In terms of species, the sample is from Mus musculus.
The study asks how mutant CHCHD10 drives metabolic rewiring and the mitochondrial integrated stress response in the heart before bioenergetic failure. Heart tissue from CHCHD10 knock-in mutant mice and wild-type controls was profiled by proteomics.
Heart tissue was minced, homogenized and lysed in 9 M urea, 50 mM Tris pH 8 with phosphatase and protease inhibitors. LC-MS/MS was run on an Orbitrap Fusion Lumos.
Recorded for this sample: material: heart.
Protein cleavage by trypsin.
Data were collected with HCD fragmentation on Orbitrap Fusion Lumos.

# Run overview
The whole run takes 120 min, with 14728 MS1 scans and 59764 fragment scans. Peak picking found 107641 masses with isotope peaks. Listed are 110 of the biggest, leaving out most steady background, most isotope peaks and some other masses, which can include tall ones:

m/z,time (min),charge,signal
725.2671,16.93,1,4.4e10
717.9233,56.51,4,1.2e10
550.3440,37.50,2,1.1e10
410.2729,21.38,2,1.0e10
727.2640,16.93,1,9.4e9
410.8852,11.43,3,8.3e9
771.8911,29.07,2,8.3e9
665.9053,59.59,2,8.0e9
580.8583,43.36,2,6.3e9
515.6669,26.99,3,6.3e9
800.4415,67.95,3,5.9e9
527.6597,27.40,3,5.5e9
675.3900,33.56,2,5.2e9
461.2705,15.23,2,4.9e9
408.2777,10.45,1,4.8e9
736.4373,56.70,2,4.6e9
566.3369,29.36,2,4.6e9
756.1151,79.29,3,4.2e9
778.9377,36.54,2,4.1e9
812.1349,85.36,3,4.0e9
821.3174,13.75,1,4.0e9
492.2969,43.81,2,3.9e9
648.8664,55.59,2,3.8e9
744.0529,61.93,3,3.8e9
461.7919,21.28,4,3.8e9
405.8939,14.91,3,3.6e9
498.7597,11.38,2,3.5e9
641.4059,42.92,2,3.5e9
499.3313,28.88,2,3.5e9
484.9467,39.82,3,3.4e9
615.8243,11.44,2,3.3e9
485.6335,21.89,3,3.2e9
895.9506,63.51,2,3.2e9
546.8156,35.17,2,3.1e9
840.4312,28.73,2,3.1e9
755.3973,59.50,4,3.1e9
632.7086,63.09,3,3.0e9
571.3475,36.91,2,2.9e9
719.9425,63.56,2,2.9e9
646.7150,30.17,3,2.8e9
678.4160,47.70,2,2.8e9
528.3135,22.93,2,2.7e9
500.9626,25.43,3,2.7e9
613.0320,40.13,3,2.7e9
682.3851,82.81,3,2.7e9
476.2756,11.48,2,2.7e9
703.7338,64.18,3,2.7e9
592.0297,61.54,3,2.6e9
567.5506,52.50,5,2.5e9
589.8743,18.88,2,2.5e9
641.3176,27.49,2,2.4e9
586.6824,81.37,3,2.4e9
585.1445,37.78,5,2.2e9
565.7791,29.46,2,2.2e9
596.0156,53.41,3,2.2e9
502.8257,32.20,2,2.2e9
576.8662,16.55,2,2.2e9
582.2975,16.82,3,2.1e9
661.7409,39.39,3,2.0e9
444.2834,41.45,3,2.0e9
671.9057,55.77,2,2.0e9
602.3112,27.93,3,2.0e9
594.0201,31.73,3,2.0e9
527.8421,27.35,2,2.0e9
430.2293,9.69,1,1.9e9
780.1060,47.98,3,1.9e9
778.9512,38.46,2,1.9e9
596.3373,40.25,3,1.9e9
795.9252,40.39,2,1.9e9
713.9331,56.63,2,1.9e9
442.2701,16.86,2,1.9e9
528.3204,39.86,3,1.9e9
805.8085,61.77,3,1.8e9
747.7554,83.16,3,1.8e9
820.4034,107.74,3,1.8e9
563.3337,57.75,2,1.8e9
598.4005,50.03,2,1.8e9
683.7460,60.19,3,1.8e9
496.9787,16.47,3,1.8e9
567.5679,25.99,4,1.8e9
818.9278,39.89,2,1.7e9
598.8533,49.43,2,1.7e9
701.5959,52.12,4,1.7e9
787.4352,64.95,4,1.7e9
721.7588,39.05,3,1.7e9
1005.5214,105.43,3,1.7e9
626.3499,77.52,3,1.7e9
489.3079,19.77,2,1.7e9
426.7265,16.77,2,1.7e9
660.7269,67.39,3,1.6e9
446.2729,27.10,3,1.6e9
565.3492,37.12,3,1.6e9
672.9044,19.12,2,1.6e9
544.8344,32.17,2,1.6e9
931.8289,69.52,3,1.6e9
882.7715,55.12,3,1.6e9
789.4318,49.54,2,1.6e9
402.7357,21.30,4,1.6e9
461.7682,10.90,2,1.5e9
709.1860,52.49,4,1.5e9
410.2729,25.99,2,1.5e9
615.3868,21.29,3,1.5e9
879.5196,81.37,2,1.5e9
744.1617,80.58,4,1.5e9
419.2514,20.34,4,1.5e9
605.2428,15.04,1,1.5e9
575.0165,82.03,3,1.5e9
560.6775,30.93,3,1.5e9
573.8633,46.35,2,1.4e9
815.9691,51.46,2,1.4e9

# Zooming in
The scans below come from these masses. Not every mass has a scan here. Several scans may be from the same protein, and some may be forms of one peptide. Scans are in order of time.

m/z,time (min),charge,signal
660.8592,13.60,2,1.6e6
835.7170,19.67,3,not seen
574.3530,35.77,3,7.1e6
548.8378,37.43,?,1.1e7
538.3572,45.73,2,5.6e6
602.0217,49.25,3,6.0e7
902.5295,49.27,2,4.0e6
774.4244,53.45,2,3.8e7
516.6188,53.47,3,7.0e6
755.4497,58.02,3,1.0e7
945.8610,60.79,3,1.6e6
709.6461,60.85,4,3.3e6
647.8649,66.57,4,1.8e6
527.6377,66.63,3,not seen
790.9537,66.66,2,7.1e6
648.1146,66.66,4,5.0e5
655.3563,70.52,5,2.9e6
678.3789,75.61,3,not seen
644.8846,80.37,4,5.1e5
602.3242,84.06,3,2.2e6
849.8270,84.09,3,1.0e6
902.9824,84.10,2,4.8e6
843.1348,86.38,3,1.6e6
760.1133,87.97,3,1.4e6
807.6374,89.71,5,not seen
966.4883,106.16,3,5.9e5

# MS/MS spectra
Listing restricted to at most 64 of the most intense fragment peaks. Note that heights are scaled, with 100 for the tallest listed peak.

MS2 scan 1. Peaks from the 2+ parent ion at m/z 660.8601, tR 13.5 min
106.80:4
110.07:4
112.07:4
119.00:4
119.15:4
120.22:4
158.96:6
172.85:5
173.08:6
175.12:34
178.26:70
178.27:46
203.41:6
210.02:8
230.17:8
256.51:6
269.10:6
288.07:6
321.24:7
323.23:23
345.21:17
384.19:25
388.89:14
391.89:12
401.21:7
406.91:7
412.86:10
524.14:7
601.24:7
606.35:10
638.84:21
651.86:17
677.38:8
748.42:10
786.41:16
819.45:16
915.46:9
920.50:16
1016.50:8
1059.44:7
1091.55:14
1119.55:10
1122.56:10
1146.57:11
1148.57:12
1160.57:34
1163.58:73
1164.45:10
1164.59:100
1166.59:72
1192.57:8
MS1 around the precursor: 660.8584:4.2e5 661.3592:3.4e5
Top hit: [TMTpro]-TEAAAATPQ[Deamidated]R (confidence 95%)
Source protein: BAG family molecular chaperone regulator 3 (Bag3, Q9JLV1)
Annotation:
y1 175.12
y3-NH3 384.19
y3 401.21
b3 606.35
parent-H2O^2 651.86
b4 677.38
b5 748.42
y8 786.41
b6 819.45
y9 915.46
b7 920.50

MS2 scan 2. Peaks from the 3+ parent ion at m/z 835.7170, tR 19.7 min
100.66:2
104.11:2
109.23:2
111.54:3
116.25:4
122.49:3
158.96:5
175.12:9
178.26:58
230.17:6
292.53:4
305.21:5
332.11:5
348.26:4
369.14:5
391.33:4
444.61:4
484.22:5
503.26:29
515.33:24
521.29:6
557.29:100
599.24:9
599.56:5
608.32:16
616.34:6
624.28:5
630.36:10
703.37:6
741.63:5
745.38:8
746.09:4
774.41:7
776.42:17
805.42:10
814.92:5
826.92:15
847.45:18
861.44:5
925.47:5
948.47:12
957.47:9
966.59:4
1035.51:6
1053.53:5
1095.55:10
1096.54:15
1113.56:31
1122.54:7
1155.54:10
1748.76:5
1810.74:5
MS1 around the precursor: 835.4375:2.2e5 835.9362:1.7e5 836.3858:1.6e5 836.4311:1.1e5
Top hit: [TMTpro]-SQ[Deamidated]SPAASDC[Carbamidomethyl]SSSSSSASLPSSGR (confidence 98%)
Source protein: BAG family molecular chaperone regulator 3 (Bag3, Q9JLV1)
Annotation:
y1 175.12
cleaved tag 305.21
y5 503.26
b2 521.29
b3 608.32
y6 616.34
y7 703.37
y8 774.41
b5 776.42
b6 847.45
y9 861.44
y10 948.47
y11 1035.51
y12 1122.54

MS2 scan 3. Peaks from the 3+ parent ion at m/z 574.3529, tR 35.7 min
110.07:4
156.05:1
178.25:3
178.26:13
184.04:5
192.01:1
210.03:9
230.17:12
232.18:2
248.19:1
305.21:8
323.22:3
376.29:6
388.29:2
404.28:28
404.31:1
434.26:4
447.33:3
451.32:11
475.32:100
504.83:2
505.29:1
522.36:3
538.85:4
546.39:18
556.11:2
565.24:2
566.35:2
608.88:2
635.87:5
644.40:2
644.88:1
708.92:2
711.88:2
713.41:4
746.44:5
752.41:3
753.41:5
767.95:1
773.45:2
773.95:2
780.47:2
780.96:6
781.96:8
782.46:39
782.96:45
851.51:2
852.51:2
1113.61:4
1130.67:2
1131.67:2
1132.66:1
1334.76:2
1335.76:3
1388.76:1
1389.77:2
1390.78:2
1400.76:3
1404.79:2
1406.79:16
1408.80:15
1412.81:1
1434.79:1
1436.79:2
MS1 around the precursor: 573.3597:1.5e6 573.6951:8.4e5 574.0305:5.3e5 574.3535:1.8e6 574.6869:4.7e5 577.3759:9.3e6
Top hit: [TMTpro]-EAAK[TMTpro]FDK[TMTpro] (confidence 90%)
Source protein: Thioredoxin reductase 1, cytoplasmic (Txnrd1, Q9JMH6)
Annotation:
cleaved tag 305.21
b1 434.26
y1 451.32
b4^2 504.83
b2 505.29
y2 566.35
y5^2 608.88
b6^2 635.87
y6^2 644.40
y3 713.41

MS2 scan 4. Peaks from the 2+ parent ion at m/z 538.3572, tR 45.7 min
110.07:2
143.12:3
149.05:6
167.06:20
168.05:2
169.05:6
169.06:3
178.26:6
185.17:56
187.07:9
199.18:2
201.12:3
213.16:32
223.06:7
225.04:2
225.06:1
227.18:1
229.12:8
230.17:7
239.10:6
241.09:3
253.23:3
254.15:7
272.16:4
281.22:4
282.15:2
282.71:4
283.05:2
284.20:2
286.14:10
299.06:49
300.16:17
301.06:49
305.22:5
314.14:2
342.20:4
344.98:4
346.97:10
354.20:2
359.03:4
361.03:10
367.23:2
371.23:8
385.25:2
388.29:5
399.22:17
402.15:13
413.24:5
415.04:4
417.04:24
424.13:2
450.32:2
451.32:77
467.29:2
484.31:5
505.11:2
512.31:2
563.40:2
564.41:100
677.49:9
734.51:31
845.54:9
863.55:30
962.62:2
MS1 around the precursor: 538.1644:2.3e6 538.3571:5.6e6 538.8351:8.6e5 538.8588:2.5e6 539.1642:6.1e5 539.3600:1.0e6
Top hit: IVEGILK[TMTpro] (confidence 99%)
Source protein: Elongin-B (Elob, P62869)
Annotation:
EG-H2O internal 169.06
a2 185.17
EG internal 187.07
IL-CO internal 199.18
VE-CO internal 201.12
b2 213.16
IL internal 227.18
VE internal 229.12
EGI-H2O internal 282.15
GIL internal 284.20
VEG internal 286.14
EGI internal 300.16
cleaved tag 305.22
b3 342.20
a4 371.23
b4 399.22
EGIL internal 413.24
y1 451.32
a5 484.31
b5 512.31
y2 564.41
y3 677.49
y4 734.51
y5-H2O 845.54
y5 863.55
y6 962.62

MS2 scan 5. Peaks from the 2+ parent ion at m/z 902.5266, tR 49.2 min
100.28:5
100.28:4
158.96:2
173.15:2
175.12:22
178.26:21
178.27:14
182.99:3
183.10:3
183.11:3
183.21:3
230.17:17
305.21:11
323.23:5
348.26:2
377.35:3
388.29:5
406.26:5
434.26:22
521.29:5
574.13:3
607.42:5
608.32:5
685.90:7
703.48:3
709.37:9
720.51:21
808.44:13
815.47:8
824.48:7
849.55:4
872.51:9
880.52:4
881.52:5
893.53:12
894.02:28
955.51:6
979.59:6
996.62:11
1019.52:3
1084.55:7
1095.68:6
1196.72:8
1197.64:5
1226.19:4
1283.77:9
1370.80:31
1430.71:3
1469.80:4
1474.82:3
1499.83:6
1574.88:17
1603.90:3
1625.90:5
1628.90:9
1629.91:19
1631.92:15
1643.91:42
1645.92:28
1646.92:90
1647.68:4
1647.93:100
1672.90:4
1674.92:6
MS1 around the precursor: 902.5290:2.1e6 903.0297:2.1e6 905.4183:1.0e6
Top hit: [TMTpro]-ESSTVFELK[TMTpro]R (confidence 99%)
Source protein: Elongin-B (Elob, P62869)
Annotation:
y1 175.12
cleaved tag 305.21
a1 406.26
b1 434.26
b2 521.29
y2 607.42
b3 608.32
y9^2 685.90
y3-NH3 703.48
b4 709.37
y3 720.51
b5 808.44
b9^2 815.47
y4 849.55
parent-H2O^2 893.53
parent-NH3^2 894.02
b6 955.51
y5-NH3 979.59
y5 996.62
b7 1084.55
y6 1095.68
b8 1197.64
y8 1283.77
y9 1370.80

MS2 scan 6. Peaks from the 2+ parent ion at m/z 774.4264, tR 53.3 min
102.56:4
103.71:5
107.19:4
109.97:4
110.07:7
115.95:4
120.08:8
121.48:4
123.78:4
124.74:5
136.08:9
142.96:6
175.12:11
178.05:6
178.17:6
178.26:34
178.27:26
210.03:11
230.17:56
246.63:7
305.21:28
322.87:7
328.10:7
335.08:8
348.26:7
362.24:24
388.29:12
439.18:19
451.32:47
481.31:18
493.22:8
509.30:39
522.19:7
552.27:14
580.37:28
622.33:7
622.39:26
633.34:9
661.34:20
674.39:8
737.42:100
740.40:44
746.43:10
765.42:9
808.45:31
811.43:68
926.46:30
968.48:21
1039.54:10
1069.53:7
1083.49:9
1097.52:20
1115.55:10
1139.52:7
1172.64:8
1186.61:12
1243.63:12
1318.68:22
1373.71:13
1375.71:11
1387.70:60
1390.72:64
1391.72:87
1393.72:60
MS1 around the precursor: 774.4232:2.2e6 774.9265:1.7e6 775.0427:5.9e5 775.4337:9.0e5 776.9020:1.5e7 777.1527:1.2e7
Top hit: [TMTpro]-GFLDAC[Carbamidomethyl]EK[TMTpro] (confidence 99%)
Source protein: Elongation factor G, mitochondrial (Gfm1, Q8K0D5)
Annotation:
imm(F) 120.08
cleaved tag 305.21
b1 362.24
y1 451.32
a2 481.31
b2 509.30
y2 580.37
b3 622.39
b4 737.42
y3 740.40
parent-H2O^2 765.42
b5 808.45
y4 811.43
y5 926.46
b6 968.48
y6 1039.54
a7 1069.53
b7 1097.52
y7 1186.61

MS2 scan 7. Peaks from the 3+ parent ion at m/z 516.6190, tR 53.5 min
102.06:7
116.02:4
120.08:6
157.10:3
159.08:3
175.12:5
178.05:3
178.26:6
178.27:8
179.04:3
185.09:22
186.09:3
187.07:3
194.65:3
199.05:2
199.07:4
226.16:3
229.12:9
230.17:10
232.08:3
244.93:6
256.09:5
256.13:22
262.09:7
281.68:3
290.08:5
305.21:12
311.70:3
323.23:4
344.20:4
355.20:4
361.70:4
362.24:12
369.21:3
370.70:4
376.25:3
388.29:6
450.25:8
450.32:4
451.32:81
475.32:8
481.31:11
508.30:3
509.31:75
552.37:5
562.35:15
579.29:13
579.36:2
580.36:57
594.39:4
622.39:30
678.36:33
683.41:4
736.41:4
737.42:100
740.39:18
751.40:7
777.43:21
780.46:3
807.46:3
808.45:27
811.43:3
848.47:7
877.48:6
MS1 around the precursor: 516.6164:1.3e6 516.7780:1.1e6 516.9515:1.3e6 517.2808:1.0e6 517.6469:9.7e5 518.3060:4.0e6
The same neutral mass as scan 6, in a different charge state and at about the same time. Recurring here: scan 6's b2, b3, b4, b5, y1, y2, y3 and y4.
Top hit: [TMTpro]-GFLDAC[Carbamidomethyl]EK[TMTpro] (confidence 99%)
Source protein: Elongation factor G, mitochondrial (Gfm1, Q8K0D5)
Annotation:
imm(E) 102.06
imm(F) 120.08
DA-CO internal 159.08
DA internal 187.07
y1^2 226.16
LD internal 229.12
AC[Carbamidomethyl] internal 232.08
C[Carbamidomethyl]E-CO internal 262.09
y2-H2O^2 281.68
C[Carbamidomethyl]E internal 290.08
cleaved tag 305.21
y3-H2O^2 361.70
b1 362.24
y3^2 370.70
y1 451.32
a2 481.31
b2 509.31
y2-H2O 562.35
y2 580.36
a3 594.39
b3 622.39
b4 737.42
y3 740.39
a5 780.46
b5 808.45
y4 811.43

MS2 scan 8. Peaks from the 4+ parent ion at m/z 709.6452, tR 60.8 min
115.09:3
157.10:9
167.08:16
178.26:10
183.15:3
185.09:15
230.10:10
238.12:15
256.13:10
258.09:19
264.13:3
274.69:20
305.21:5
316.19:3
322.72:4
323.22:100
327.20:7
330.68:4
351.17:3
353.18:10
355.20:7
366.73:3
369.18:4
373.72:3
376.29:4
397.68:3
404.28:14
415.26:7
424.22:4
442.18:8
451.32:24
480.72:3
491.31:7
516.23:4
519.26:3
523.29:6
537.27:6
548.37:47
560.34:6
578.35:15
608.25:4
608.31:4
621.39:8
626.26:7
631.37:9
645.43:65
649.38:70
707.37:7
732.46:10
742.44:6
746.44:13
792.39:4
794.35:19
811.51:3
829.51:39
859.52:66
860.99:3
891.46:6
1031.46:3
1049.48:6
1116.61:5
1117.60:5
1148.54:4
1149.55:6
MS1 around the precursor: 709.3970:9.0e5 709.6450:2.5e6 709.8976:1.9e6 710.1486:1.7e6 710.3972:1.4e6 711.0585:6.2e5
Top hit: [TMTpro]-VSSAPIPC[Carbamidomethyl]PSPSPAPSAVPSPPK[TMTpro] (confidence 99%)
Source protein: BAG family molecular chaperone regulator 3 (Bag3, Q9JLV1)
Annotation:
PS-CO internal 157.10
PS-H2O internal 167.08
PS internal 185.09
PC[Carbamidomethyl]-CO internal 230.10
SAP-H2O internal 238.12
SAP internal 256.13
PC[Carbamidomethyl] internal 258.09
y2^2 274.69
cleaved tag 305.21
y3^2 323.22
PSPA internal 353.18
PSAV internal 355.20
y4^2 366.73
PSPS internal 369.18
a1 376.29
b1 404.28
y5^2 415.26
PAPSA internal 424.22
PC[Carbamidomethyl]PS internal 442.18
y1 451.32
b2 491.31
PAPSAV internal 523.29
PSPSPA internal 537.27
y2 548.37
b3-H2O 560.34
b3 578.35
a4 621.39
PC[Carbamidomethyl]PSPS internal 626.26
b4-H2O 631.37
y3 645.43
b4 649.38
y4 732.46
b5 746.44
y5-H2O 811.51
y5 829.51
b6 859.52
b8 1116.61
b8 isotope 1117.60

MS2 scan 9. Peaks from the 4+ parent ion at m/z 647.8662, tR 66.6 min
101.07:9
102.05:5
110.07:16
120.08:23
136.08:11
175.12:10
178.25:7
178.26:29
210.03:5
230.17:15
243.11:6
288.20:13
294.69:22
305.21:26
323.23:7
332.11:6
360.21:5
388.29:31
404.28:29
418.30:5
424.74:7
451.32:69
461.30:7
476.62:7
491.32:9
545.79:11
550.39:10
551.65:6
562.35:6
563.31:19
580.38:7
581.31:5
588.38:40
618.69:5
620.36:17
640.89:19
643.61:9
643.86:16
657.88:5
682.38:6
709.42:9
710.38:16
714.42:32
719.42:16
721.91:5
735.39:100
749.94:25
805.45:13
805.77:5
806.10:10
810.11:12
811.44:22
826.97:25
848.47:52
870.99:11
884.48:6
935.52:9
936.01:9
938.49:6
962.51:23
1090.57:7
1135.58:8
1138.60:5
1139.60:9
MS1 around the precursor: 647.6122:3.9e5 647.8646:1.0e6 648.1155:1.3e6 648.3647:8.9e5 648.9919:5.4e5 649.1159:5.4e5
Top hit: [TMTpro]-VSEDLNQAFK[TMTpro]EMHK[TMTpro] (confidence 99%)
Source protein: Cullin-5 (Cul5, Q9D5V5)
Annotation:
imm(Q) 101.07
imm(E) 102.05
imm(H) 110.07
imm(F) 120.08
NQ internal 243.11
y2^2 294.69
cleaved tag 305.21
SED internal 332.11
y3^2 360.21
b1 404.28
y4^2 424.74
y1 451.32
y6^3 476.62
b2 491.32
K[TMTpro]E internal 562.35
FK[TMTpro] internal 580.38
y2 588.38
y10^3 618.69
b3 620.36
y5^2 640.89
parent-NH3^4 643.61
parent-NH3^4 isotope 643.86
FK[TMTpro]E internal 709.42
y6^2 714.42
y3 719.42
b4 735.39
y7^2 749.94
y8-NH3^2 805.45
b5 848.47
b10^2 870.99
b11^2 935.52
b6 962.51
b7 1090.57

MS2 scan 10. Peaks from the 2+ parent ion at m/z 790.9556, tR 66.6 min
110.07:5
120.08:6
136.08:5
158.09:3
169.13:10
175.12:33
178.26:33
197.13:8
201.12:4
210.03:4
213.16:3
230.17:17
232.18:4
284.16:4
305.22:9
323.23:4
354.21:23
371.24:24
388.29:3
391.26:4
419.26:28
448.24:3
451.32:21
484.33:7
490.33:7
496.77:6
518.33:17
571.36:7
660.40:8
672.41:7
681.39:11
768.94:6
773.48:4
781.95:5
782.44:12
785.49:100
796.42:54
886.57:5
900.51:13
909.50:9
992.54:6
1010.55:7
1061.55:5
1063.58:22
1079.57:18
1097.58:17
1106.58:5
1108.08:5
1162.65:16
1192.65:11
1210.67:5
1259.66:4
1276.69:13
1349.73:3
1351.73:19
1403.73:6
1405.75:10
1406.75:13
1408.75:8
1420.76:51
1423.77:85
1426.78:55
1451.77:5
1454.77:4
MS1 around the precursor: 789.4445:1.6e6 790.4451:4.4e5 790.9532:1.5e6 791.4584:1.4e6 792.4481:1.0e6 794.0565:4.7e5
Top hit: [TMTpro]-NVYDLTSIPVR (confidence 99%)
Source protein: FAS-associated factor 1 (Faf1, P54731)
Annotation:
imm(Y) 136.08
y1-NH3 158.09
PV-CO internal 169.13
y1 175.12
PV internal 197.13
SI internal 201.12
cleaved tag 305.22
y3-NH3 354.21
y3 371.24
a1 391.26
b1 419.26
y4 484.33
a2 490.33
b2 518.33
y5 571.36
y6 672.41
b3 681.39
parent-H2O^2 781.95
parent-NH3^2 782.44
y7 785.49
b4 796.42
y8 900.51
b5 909.50
b6-H2O 992.54
b6 1010.55
y9 1063.58
b7-H2O 1079.57
b7 1097.58
y10 1162.65
b8-H2O 1192.65
b8 1210.67

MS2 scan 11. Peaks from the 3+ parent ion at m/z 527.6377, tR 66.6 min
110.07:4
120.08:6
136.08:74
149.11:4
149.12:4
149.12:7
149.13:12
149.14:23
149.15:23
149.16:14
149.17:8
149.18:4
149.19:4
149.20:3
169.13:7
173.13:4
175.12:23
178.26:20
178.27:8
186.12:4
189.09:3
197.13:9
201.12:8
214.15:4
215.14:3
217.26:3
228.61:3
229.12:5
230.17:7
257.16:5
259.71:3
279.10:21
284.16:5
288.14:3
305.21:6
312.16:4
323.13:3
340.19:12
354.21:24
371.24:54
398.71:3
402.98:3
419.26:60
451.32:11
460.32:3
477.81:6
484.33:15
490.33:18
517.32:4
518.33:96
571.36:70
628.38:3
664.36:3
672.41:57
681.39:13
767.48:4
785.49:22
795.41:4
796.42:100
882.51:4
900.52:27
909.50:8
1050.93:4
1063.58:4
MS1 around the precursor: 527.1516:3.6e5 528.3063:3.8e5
Same neutral mass as scan 10, in a different charge state and at about the same time. Shared peaks include scan 10's y1, y3, y4, y5, y6, y7, y8 and y9.
Top hit: [TMTpro]-NVYDLTSIPVR (confidence 99%)
Source protein: FAS-associated factor 1 (Faf1, P54731)
Annotation:
imm(Y) 136.08
PV-CO internal 169.13
SI-CO internal 173.13
y1 175.12
y3^2 186.12
TS internal 189.09
PV internal 197.13
SI internal 201.12
LT internal 215.14
DL internal 229.12
y2-NH3 257.16
YD internal 279.10
cleaved tag 305.21
y3-NH3 354.21
y3 371.24
b1 419.26
y4 484.33
a2 490.33
b2 518.33
y5 571.36
b3-NH3 664.36
y6 672.41
b3 681.39
y7-H2O 767.48
y7 785.49
b4 796.42
y8-H2O 882.51
y8 900.52
b5 909.50
y9 1063.58

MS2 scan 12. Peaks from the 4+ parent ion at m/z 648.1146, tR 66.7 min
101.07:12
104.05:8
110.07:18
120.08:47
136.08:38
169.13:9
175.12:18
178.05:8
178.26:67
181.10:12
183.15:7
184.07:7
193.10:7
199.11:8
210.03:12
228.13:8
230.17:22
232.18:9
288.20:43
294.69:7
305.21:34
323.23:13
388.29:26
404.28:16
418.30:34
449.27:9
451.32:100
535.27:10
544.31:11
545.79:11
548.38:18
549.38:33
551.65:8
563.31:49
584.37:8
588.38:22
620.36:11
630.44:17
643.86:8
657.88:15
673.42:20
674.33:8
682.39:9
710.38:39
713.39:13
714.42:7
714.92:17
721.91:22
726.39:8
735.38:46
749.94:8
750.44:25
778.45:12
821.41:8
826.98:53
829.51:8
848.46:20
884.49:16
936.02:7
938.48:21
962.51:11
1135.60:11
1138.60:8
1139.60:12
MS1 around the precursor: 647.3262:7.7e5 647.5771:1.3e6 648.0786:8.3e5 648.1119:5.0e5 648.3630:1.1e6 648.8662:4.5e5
Top hit: [TMTpro]-VSEDLNQAFK[TMTpro]EMHK[TMTpro] via the M+1 peak (confidence 99%)
Source protein: Cullin-5 (Cul5, Q9D5V5)
Annotation:
imm(Q) 101.07
imm(M) 104.05
imm(H) 110.07
imm(F) 120.08
y2^2 294.69
cleaved tag 305.21
b1 404.28
y1 451.32
y2 588.38
b3 620.36
y6^2 714.42
y6^2 isotope 714.92
b4 735.38
y7^2 749.94
y7^2 isotope 750.44
b5 848.46
b6 962.51

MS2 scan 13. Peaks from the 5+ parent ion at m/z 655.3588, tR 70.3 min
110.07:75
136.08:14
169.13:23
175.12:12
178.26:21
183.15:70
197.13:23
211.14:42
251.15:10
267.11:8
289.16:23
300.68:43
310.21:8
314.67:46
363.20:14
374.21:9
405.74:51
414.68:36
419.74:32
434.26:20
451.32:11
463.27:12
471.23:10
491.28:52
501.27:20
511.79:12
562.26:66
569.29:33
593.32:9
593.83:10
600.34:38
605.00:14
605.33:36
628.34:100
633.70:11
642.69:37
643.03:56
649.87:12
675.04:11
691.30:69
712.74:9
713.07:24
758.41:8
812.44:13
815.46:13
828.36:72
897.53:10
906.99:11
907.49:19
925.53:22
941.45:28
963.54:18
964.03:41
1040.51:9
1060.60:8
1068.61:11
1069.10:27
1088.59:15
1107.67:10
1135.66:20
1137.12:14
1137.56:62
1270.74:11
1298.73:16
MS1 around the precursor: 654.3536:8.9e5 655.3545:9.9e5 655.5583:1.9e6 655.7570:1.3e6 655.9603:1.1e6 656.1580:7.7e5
Top hit: [TMTpro]-EGHPIYPQLRPGYIPIPVLHEGSENR (confidence 99%)
Source protein: BAG family molecular chaperone regulator 3 (Bag3, Q9JLV1)
Annotation:
imm(H) 110.07
imm(Y) 136.08
PV-CO internal 169.13
y1 175.12
PI-CO internal 183.15
PV internal 197.13
PI internal 211.14
LH internal 251.15
HE internal 267.11
y2 289.16
IPV internal 310.21
b3^2 314.67
b4^2 363.20
PIY internal 374.21
y7^2 414.68
b5^2 419.74
b1 434.26
y8^2 471.23
b2 491.28
b6^2 501.27
y5 562.26
y10^2 569.29
a3 600.34
b13^3 605.00
b3 628.34
b14^3 642.69
b14^3 isotope 643.03
b15^3 675.04
y6 691.30
b16^3 712.74
y7 828.36
b13^2 906.99
b13^2 isotope 907.49
y8 941.45
b14^2 963.54
b14^2 isotope 964.03
y9 1040.51
b16^2 1068.61
b16^2 isotope 1069.10
y10 1137.56

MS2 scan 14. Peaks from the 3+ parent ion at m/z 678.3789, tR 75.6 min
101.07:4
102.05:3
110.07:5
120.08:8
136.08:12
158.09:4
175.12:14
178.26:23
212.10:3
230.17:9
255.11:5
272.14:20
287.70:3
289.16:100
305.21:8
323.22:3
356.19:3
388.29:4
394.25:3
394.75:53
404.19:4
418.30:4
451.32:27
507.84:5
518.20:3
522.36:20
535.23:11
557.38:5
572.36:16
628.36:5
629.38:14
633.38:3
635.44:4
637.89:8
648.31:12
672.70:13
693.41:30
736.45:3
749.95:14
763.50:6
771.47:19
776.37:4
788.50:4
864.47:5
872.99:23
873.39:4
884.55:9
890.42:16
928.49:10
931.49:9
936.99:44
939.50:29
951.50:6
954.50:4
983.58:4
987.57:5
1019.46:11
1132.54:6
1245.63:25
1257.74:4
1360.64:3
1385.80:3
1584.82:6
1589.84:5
Top hit: [TMTpro]-IRVDILENQLMDNR (confidence 99%)
Source protein: Glutathione S-transferase Mu 7 (Gstm7, Q80W21)
Annotation:
imm(Q) 101.07
imm(E) 102.05
y1-NH3 158.09
y1 175.12
y2-NH3 272.14
b2^2 287.70
y2 289.16
cleaved tag 305.21
NQL internal 356.19
b4^2 394.75
y3 404.19
b1 418.30
b6^2 507.84
y4-NH3 518.20
y4 535.23
b2-NH3 557.38
b7^2 572.36
b8^2 629.38
y5 648.31
parent-NH3^3 672.70
b9^2 693.41
b10^2 749.95
b4-NH3 771.47
y6 776.37
b4 788.50
b12-NH3^2 864.47
b12^2 872.99
y7-NH3 873.39
b5-NH3 884.55
y7 890.42
y8 1019.46
y9 1132.54
y10 1245.63
b8 1257.74
y11 1360.64
b9 1385.80

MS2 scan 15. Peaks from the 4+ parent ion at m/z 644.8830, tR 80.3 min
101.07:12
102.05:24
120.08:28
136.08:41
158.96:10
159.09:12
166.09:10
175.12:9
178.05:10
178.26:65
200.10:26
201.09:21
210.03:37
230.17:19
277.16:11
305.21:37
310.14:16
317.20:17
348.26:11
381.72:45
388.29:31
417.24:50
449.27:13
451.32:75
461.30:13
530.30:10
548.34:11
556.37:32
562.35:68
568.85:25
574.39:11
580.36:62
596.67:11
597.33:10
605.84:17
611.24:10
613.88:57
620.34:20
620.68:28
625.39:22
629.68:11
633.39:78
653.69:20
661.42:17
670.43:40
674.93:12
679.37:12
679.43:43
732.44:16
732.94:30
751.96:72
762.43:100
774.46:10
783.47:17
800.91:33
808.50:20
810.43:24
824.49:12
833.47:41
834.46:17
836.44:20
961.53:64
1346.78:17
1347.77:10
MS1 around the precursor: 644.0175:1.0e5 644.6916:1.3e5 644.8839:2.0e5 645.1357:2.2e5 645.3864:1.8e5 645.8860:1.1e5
Top hit: [TMTpro]-GSLAEAQIYLDK[TMTpro]VEK[TMTpro] (confidence 99%)
Source protein: Antiviral innate immune response effector IFIT1 (Ifit1, Q64282)
Annotation:
imm(Q) 101.07
imm(E) 102.05
imm(Y) 136.08
AQ internal 200.10
AE internal 201.09
IY internal 277.16
cleaved tag 305.21
b2 449.27
y1 451.32
DK[TMTpro] internal 548.34
y4^2 556.37
b3 562.35
y2 580.36
y5^2 613.88
b4 633.39
y3-H2O 661.42
y6^2 670.43
y3 679.43
y7^2 751.96
b5 762.43
y8^2 808.50
YLDK[TMTpro] internal 824.49
b6 833.47
b7 961.53

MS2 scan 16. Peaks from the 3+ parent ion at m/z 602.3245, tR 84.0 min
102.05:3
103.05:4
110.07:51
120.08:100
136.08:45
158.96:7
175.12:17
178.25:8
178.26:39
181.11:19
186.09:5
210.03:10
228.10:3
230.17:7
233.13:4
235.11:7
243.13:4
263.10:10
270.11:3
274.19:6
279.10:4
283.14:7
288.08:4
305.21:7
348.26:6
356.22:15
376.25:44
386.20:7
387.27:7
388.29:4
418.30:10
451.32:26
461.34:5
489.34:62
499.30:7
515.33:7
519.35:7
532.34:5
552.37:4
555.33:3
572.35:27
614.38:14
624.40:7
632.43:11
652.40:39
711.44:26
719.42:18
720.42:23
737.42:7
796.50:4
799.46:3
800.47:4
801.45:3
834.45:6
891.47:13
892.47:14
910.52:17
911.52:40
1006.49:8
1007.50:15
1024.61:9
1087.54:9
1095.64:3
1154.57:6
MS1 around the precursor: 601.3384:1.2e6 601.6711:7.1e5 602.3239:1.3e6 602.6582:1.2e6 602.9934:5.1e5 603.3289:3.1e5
Top hit: [TMTpro]-AIYFDGDFGQIVR (confidence 99%)
Source protein: Elongation factor G, mitochondrial (Gfm1, Q8K0D5)
Annotation:
imm(F) 120.08
imm(Y) 136.08
y1 175.12
GQ internal 186.09
FD-CO internal 235.11
FD internal 263.10
y2 274.19
DGD internal 288.08
cleaved tag 305.21
a1 348.26
b1 376.25
y3 387.27
a2 461.34
b2 489.34
y4 515.33
y5-NH3 555.33
y5 572.35
a3 624.40
b3 652.40
y6 719.42
b4 799.46
y7 834.45
y8 891.47
y8 isotope 892.47
y9 1006.49

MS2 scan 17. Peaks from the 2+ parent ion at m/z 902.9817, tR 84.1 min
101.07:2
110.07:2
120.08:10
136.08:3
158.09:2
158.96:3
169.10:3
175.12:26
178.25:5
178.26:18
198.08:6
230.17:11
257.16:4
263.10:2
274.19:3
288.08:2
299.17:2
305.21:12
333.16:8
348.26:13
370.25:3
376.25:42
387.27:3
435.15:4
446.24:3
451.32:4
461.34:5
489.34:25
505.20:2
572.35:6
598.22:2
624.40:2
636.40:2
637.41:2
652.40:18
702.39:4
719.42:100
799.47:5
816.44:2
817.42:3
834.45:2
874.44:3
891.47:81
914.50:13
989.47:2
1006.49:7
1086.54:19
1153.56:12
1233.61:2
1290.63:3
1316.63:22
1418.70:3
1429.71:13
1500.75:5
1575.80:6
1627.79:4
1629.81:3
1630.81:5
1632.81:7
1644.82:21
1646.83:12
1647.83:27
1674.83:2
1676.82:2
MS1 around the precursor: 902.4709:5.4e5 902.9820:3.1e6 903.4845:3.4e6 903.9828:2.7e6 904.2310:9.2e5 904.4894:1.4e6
Same neutral mass as scan 16, at another charge and at about the same time. Shared peaks include scan 16's y1, y2, y3, y5, y6, y7, y8 and y9.
Top hit: [TMTpro]-AIYFDGDFGQIVR (confidence 99%)
Source protein: Elongation factor G, mitochondrial (Gfm1, Q8K0D5)
Annotation:
imm(Q) 101.07
imm(F) 120.08
imm(Y) 136.08
y1-NH3 158.09
y1 175.12
y2-NH3 257.16
FD internal 263.10
y2 274.19
DGD internal 288.08
GQI internal 299.17
cleaved tag 305.21
FGQ internal 333.16
a1 348.26
y3-NH3 370.25
b1 376.25
y3 387.27
FDGD internal 435.15
y8^2 446.24
a2 461.34
b2 489.34
y5 572.35
a3 624.40
b3 652.40
y6-NH3 702.39
y6 719.42
b4 799.47
y7-H2O 816.44
y7-NH3 817.42
y7 834.45
y8-NH3 874.44
y8 891.47
b5 914.50
y9-NH3 989.47
y9 1006.49
b7 1086.54
y10 1153.56
b8 1233.61
b9 1290.63
y11 1316.63
b10 1418.70
y12 1429.71

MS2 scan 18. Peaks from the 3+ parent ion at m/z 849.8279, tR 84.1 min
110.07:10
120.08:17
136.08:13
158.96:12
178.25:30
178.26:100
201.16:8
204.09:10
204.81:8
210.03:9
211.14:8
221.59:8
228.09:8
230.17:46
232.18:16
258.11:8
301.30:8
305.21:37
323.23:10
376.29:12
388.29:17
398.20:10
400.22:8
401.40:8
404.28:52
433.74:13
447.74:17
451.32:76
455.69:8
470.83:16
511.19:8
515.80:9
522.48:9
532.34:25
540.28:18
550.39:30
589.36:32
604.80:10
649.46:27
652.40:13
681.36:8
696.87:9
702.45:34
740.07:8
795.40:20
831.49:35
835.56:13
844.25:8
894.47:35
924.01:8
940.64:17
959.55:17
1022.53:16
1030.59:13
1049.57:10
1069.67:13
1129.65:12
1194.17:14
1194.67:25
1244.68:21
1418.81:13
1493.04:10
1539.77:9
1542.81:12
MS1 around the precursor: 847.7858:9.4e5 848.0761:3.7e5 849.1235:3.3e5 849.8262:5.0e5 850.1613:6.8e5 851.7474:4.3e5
Top hit: [TMTpro]-VQGLEQAVDSFEGK[TMTpro]K[TMTpro] (confidence 99%)
Source protein: BAG family molecular chaperone regulator 3 (Bag3, Q9JLV1)
Annotation:
imm(F) 120.08
cleaved tag 305.21
a1 376.29
b1 404.28
y1 451.32
y3^2 470.83
b2 532.34
b3 589.36
y6^2 652.40
b4 702.45
b5 831.49
y3 940.64
b6 959.55
b7 1030.59
b8 1129.65
b9 1244.68
y7 1418.81
Apparently also in the isolation window: [TMTpro]-ASAM[Oxidation]NVQGELSAYASVVVK[TMTpro], charge 3, m/z 850.14; its peaks: y2 550.39, y3 649.46, b4 681.36, b5 795.40, y5 835.56, b6 894.47, b7 1022.53

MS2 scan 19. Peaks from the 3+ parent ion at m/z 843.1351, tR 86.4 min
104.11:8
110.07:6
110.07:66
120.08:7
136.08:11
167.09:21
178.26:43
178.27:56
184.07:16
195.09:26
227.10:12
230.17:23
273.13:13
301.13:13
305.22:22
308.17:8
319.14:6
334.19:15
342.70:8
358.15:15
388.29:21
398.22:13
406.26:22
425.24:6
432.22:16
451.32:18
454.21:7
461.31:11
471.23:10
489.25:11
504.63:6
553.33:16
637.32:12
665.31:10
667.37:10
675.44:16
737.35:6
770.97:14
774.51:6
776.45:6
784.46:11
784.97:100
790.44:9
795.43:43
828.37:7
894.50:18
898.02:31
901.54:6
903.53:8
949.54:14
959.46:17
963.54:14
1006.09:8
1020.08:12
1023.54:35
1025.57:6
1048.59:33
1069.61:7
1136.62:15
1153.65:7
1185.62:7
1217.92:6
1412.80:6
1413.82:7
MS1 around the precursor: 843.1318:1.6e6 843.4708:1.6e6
Top hit: [TMTpro]-TFNQVEIK[TMTpro]PEMIGHYL (confidence 99%)
Source protein: Small ribosomal subunit protein uS19 (Rps15, P62843)
Annotation:
imm(H) 110.07
imm(F) 120.08
imm(Y) 136.08
GH-CO internal 167.09
GH internal 195.09
PE internal 227.10
HY-CO internal 273.13
HY internal 301.13
cleaved tag 305.22
IGH internal 308.17
b1 406.26
y3 432.22
y8-H2O^2 471.23
y4 489.25
b2 553.33
PEMIGH internal 665.31
b3 667.37
EIK[TMTpro] internal 675.44
b8-NH3^2 776.45
b8^2 784.97
K[TMTpro]PEM internal 790.44
b4 795.43
b5 894.50
b10^2 898.02
y8 959.46
b11^2 963.54
b12^2 1020.08
b6 1023.54
b13^2 1048.59
b7 1136.62

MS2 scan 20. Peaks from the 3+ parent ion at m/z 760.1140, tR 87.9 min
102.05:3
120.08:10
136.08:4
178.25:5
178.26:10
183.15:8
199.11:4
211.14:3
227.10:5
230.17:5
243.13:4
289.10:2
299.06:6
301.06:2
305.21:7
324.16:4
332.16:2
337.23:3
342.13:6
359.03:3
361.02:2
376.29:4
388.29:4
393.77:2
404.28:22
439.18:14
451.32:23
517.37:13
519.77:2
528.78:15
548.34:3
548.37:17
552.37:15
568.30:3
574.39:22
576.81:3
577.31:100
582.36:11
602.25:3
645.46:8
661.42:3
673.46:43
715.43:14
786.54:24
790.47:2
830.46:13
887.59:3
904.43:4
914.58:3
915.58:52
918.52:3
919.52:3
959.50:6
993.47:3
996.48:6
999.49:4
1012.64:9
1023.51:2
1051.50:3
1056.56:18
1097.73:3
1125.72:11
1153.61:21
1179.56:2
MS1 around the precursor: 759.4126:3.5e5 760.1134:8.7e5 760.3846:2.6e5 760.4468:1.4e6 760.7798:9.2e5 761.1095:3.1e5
Top hit: [TMTpro]-VIGVLEPLPPEDYTK[TMTpro] (confidence 99%)
Source protein: Elongation factor G, mitochondrial (Gfm1, Q8K0D5)
Annotation:
imm(E) 102.05
imm(Y) 136.08
PL-CO internal 183.15
EP-CO internal 199.11
PL internal 211.14
EP internal 227.10
LE internal 243.13
cleaved tag 305.21
PPE internal 324.16
PED internal 342.13
a1 376.29
b1 404.28
PPED internal 439.18
y1 451.32
b2 517.37
y6-H2O^2 519.77
y6^2 528.78
y2 552.37
y7-H2O^2 568.30
b3 574.39
y7^2 577.31
PPEDY internal 602.25
a4 645.46
b4 673.46
y3 715.43
b5 786.54
y4 830.46
a6 887.59
b6 915.58
y5 959.50
b7 1012.64
y6 1056.56
a8 1097.73
b8 1125.72
y7 1153.61

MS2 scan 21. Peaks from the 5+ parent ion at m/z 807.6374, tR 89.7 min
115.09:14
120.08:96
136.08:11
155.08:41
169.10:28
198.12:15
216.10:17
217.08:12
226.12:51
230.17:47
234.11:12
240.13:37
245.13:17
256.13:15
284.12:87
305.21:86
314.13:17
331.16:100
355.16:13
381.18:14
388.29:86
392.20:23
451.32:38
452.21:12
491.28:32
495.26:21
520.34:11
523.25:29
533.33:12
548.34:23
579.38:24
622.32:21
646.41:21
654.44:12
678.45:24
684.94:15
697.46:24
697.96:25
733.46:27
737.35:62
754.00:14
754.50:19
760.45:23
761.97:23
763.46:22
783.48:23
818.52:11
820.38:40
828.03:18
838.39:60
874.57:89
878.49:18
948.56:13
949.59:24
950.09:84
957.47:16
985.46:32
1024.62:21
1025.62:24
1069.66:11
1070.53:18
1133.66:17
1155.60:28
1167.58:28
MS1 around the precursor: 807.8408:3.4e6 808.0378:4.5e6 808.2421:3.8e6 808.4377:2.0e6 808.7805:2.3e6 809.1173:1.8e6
Top hit: unidentified
Seems to contain ions of: [TMTpro]-GEMDTFPTFK[TMTpro]FDDPK[TMTpro]FEVIDK[TMTpro]PQS, charge 5, m/z 807.84; its peaks: y2 234.11, y3 331.16, b2 491.28, b3 622.32, b4 737.35, y4 763.46, b5 838.39, y5 878.49, b6 985.46

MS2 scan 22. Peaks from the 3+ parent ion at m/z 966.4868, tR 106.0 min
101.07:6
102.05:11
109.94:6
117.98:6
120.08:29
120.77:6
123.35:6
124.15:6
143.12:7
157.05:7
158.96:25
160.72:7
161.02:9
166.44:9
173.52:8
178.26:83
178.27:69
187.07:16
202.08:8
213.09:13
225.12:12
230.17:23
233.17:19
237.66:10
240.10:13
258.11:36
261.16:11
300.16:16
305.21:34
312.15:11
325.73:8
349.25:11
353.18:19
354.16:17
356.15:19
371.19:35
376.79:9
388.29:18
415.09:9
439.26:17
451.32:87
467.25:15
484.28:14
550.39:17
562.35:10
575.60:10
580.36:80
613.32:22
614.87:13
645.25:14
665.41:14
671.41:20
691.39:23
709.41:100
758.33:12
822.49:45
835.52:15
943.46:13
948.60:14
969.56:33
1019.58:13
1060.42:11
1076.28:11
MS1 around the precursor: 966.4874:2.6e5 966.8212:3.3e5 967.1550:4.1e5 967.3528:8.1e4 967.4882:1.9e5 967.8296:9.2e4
Top hit: QELIEC[Carbamidomethyl]VANSDEQLGELFLEEK[TMTpro] (confidence 99%)
Source protein: Elongation factor G, mitochondrial (Gfm1, Q8K0D5)
Annotation:
a1 101.07
imm(E) 102.05
imm(F) 120.08
GE internal 187.07
NS internal 202.08
LF-CO internal 233.17
b2-H2O 240.10
b2 258.11
LF internal 261.16
LGE internal 300.16
cleaved tag 305.21
b3-H2O 353.18
b3-NH3 354.16
b3 371.19
y1 451.32
b4-NH3 467.25
b4 484.28
y2-H2O 562.35
y2 580.36
b5 613.32
y9^2 691.39
y3 709.41
y4 822.49
b8 943.46
y5 969.56

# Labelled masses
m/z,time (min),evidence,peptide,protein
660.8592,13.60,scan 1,[TMTpro]-TEAAAATPQ[Deamidated]R,Bag3
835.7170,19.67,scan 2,[TMTpro]-SQ[Deamidated]SPAASDC[Carbamidomethyl]SSSSSSASLPSSGR,Bag3
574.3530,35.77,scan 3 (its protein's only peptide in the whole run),[TMTpro]-EAAK[TMTpro]FDK[TMTpro],Txnrd1 (rests on one peptide)
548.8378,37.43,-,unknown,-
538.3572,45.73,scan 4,IVEGILK[TMTpro],Elob
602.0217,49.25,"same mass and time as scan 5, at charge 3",[TMTpro]-ESSTVFELK[TMTpro]R,Elob
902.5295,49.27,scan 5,[TMTpro]-ESSTVFELK[TMTpro]R,Elob
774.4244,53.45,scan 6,[TMTpro]-GFLDAC[Carbamidomethyl]EK[TMTpro],Gfm1
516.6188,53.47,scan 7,[TMTpro]-GFLDAC[Carbamidomethyl]EK[TMTpro],Gfm1
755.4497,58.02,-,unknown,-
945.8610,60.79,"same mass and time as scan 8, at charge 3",[TMTpro]-VSSAPIPC[Carbamidomethyl]PSPSPAPSAVPSPPK[TMTpro],Bag3
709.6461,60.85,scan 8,[TMTpro]-VSSAPIPC[Carbamidomethyl]PSPSPAPSAVPSPPK[TMTpro],Bag3
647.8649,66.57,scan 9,[TMTpro]-VSEDLNQAFK[TMTpro]EMHK[TMTpro],Cul5
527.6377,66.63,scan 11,[TMTpro]-NVYDLTSIPVR,Faf1
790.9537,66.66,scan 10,[TMTpro]-NVYDLTSIPVR,Faf1
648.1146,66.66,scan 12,[TMTpro]-VSEDLNQAFK[TMTpro]EMHK[TMTpro] via the M+1 peak,Cul5
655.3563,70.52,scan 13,[TMTpro]-EGHPIYPQLRPGYIPIPVLHEGSENR,Bag3
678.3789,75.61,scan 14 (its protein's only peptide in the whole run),[TMTpro]-IRVDILENQLMDNR,Gstm7 (rests on one peptide)
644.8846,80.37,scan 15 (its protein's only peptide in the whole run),[TMTpro]-GSLAEAQIYLDK[TMTpro]VEK[TMTpro],Ifit1 (rests on one peptide)
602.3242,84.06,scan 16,[TMTpro]-AIYFDGDFGQIVR,Gfm1
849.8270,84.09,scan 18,[TMTpro]-VQGLEQAVDSFEGK[TMTpro]K[TMTpro],Bag3
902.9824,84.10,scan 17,[TMTpro]-AIYFDGDFGQIVR,Gfm1
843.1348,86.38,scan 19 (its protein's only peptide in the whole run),[TMTpro]-TFNQVEIK[TMTpro]PEMIGHYL,Rps15 (rests on one peptide)
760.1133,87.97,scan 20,[TMTpro]-VIGVLEPLPPEDYTK[TMTpro],Gfm1
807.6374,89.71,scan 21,unknown,-
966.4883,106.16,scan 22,QELIEC[Carbamidomethyl]VANSDEQLGELFLEEK[TMTpro],Gfm1

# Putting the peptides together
- Scans 1, 2, 8, 13 and 18: 5 peptides of BAG family molecular chaperone regulator 3 (Bag3, Q9JLV1). These scans cover residues 83-108, 126-135, 177-199, 371-393 and 437-451 of its 577 residues.
- Scans 4 and 5: 2 peptides of Elongin-B (Elob, P62869). These scans cover residues 20-36 of its 118 residues.
- Scans 6, 7, 16, 17, 20 and 22: 4 peptides of Elongation factor G, mitochondrial (Gfm1, Q8K0D5). These scans cover residues 223-235, 252-273, 552-566 and 589-596 of its 751 residues.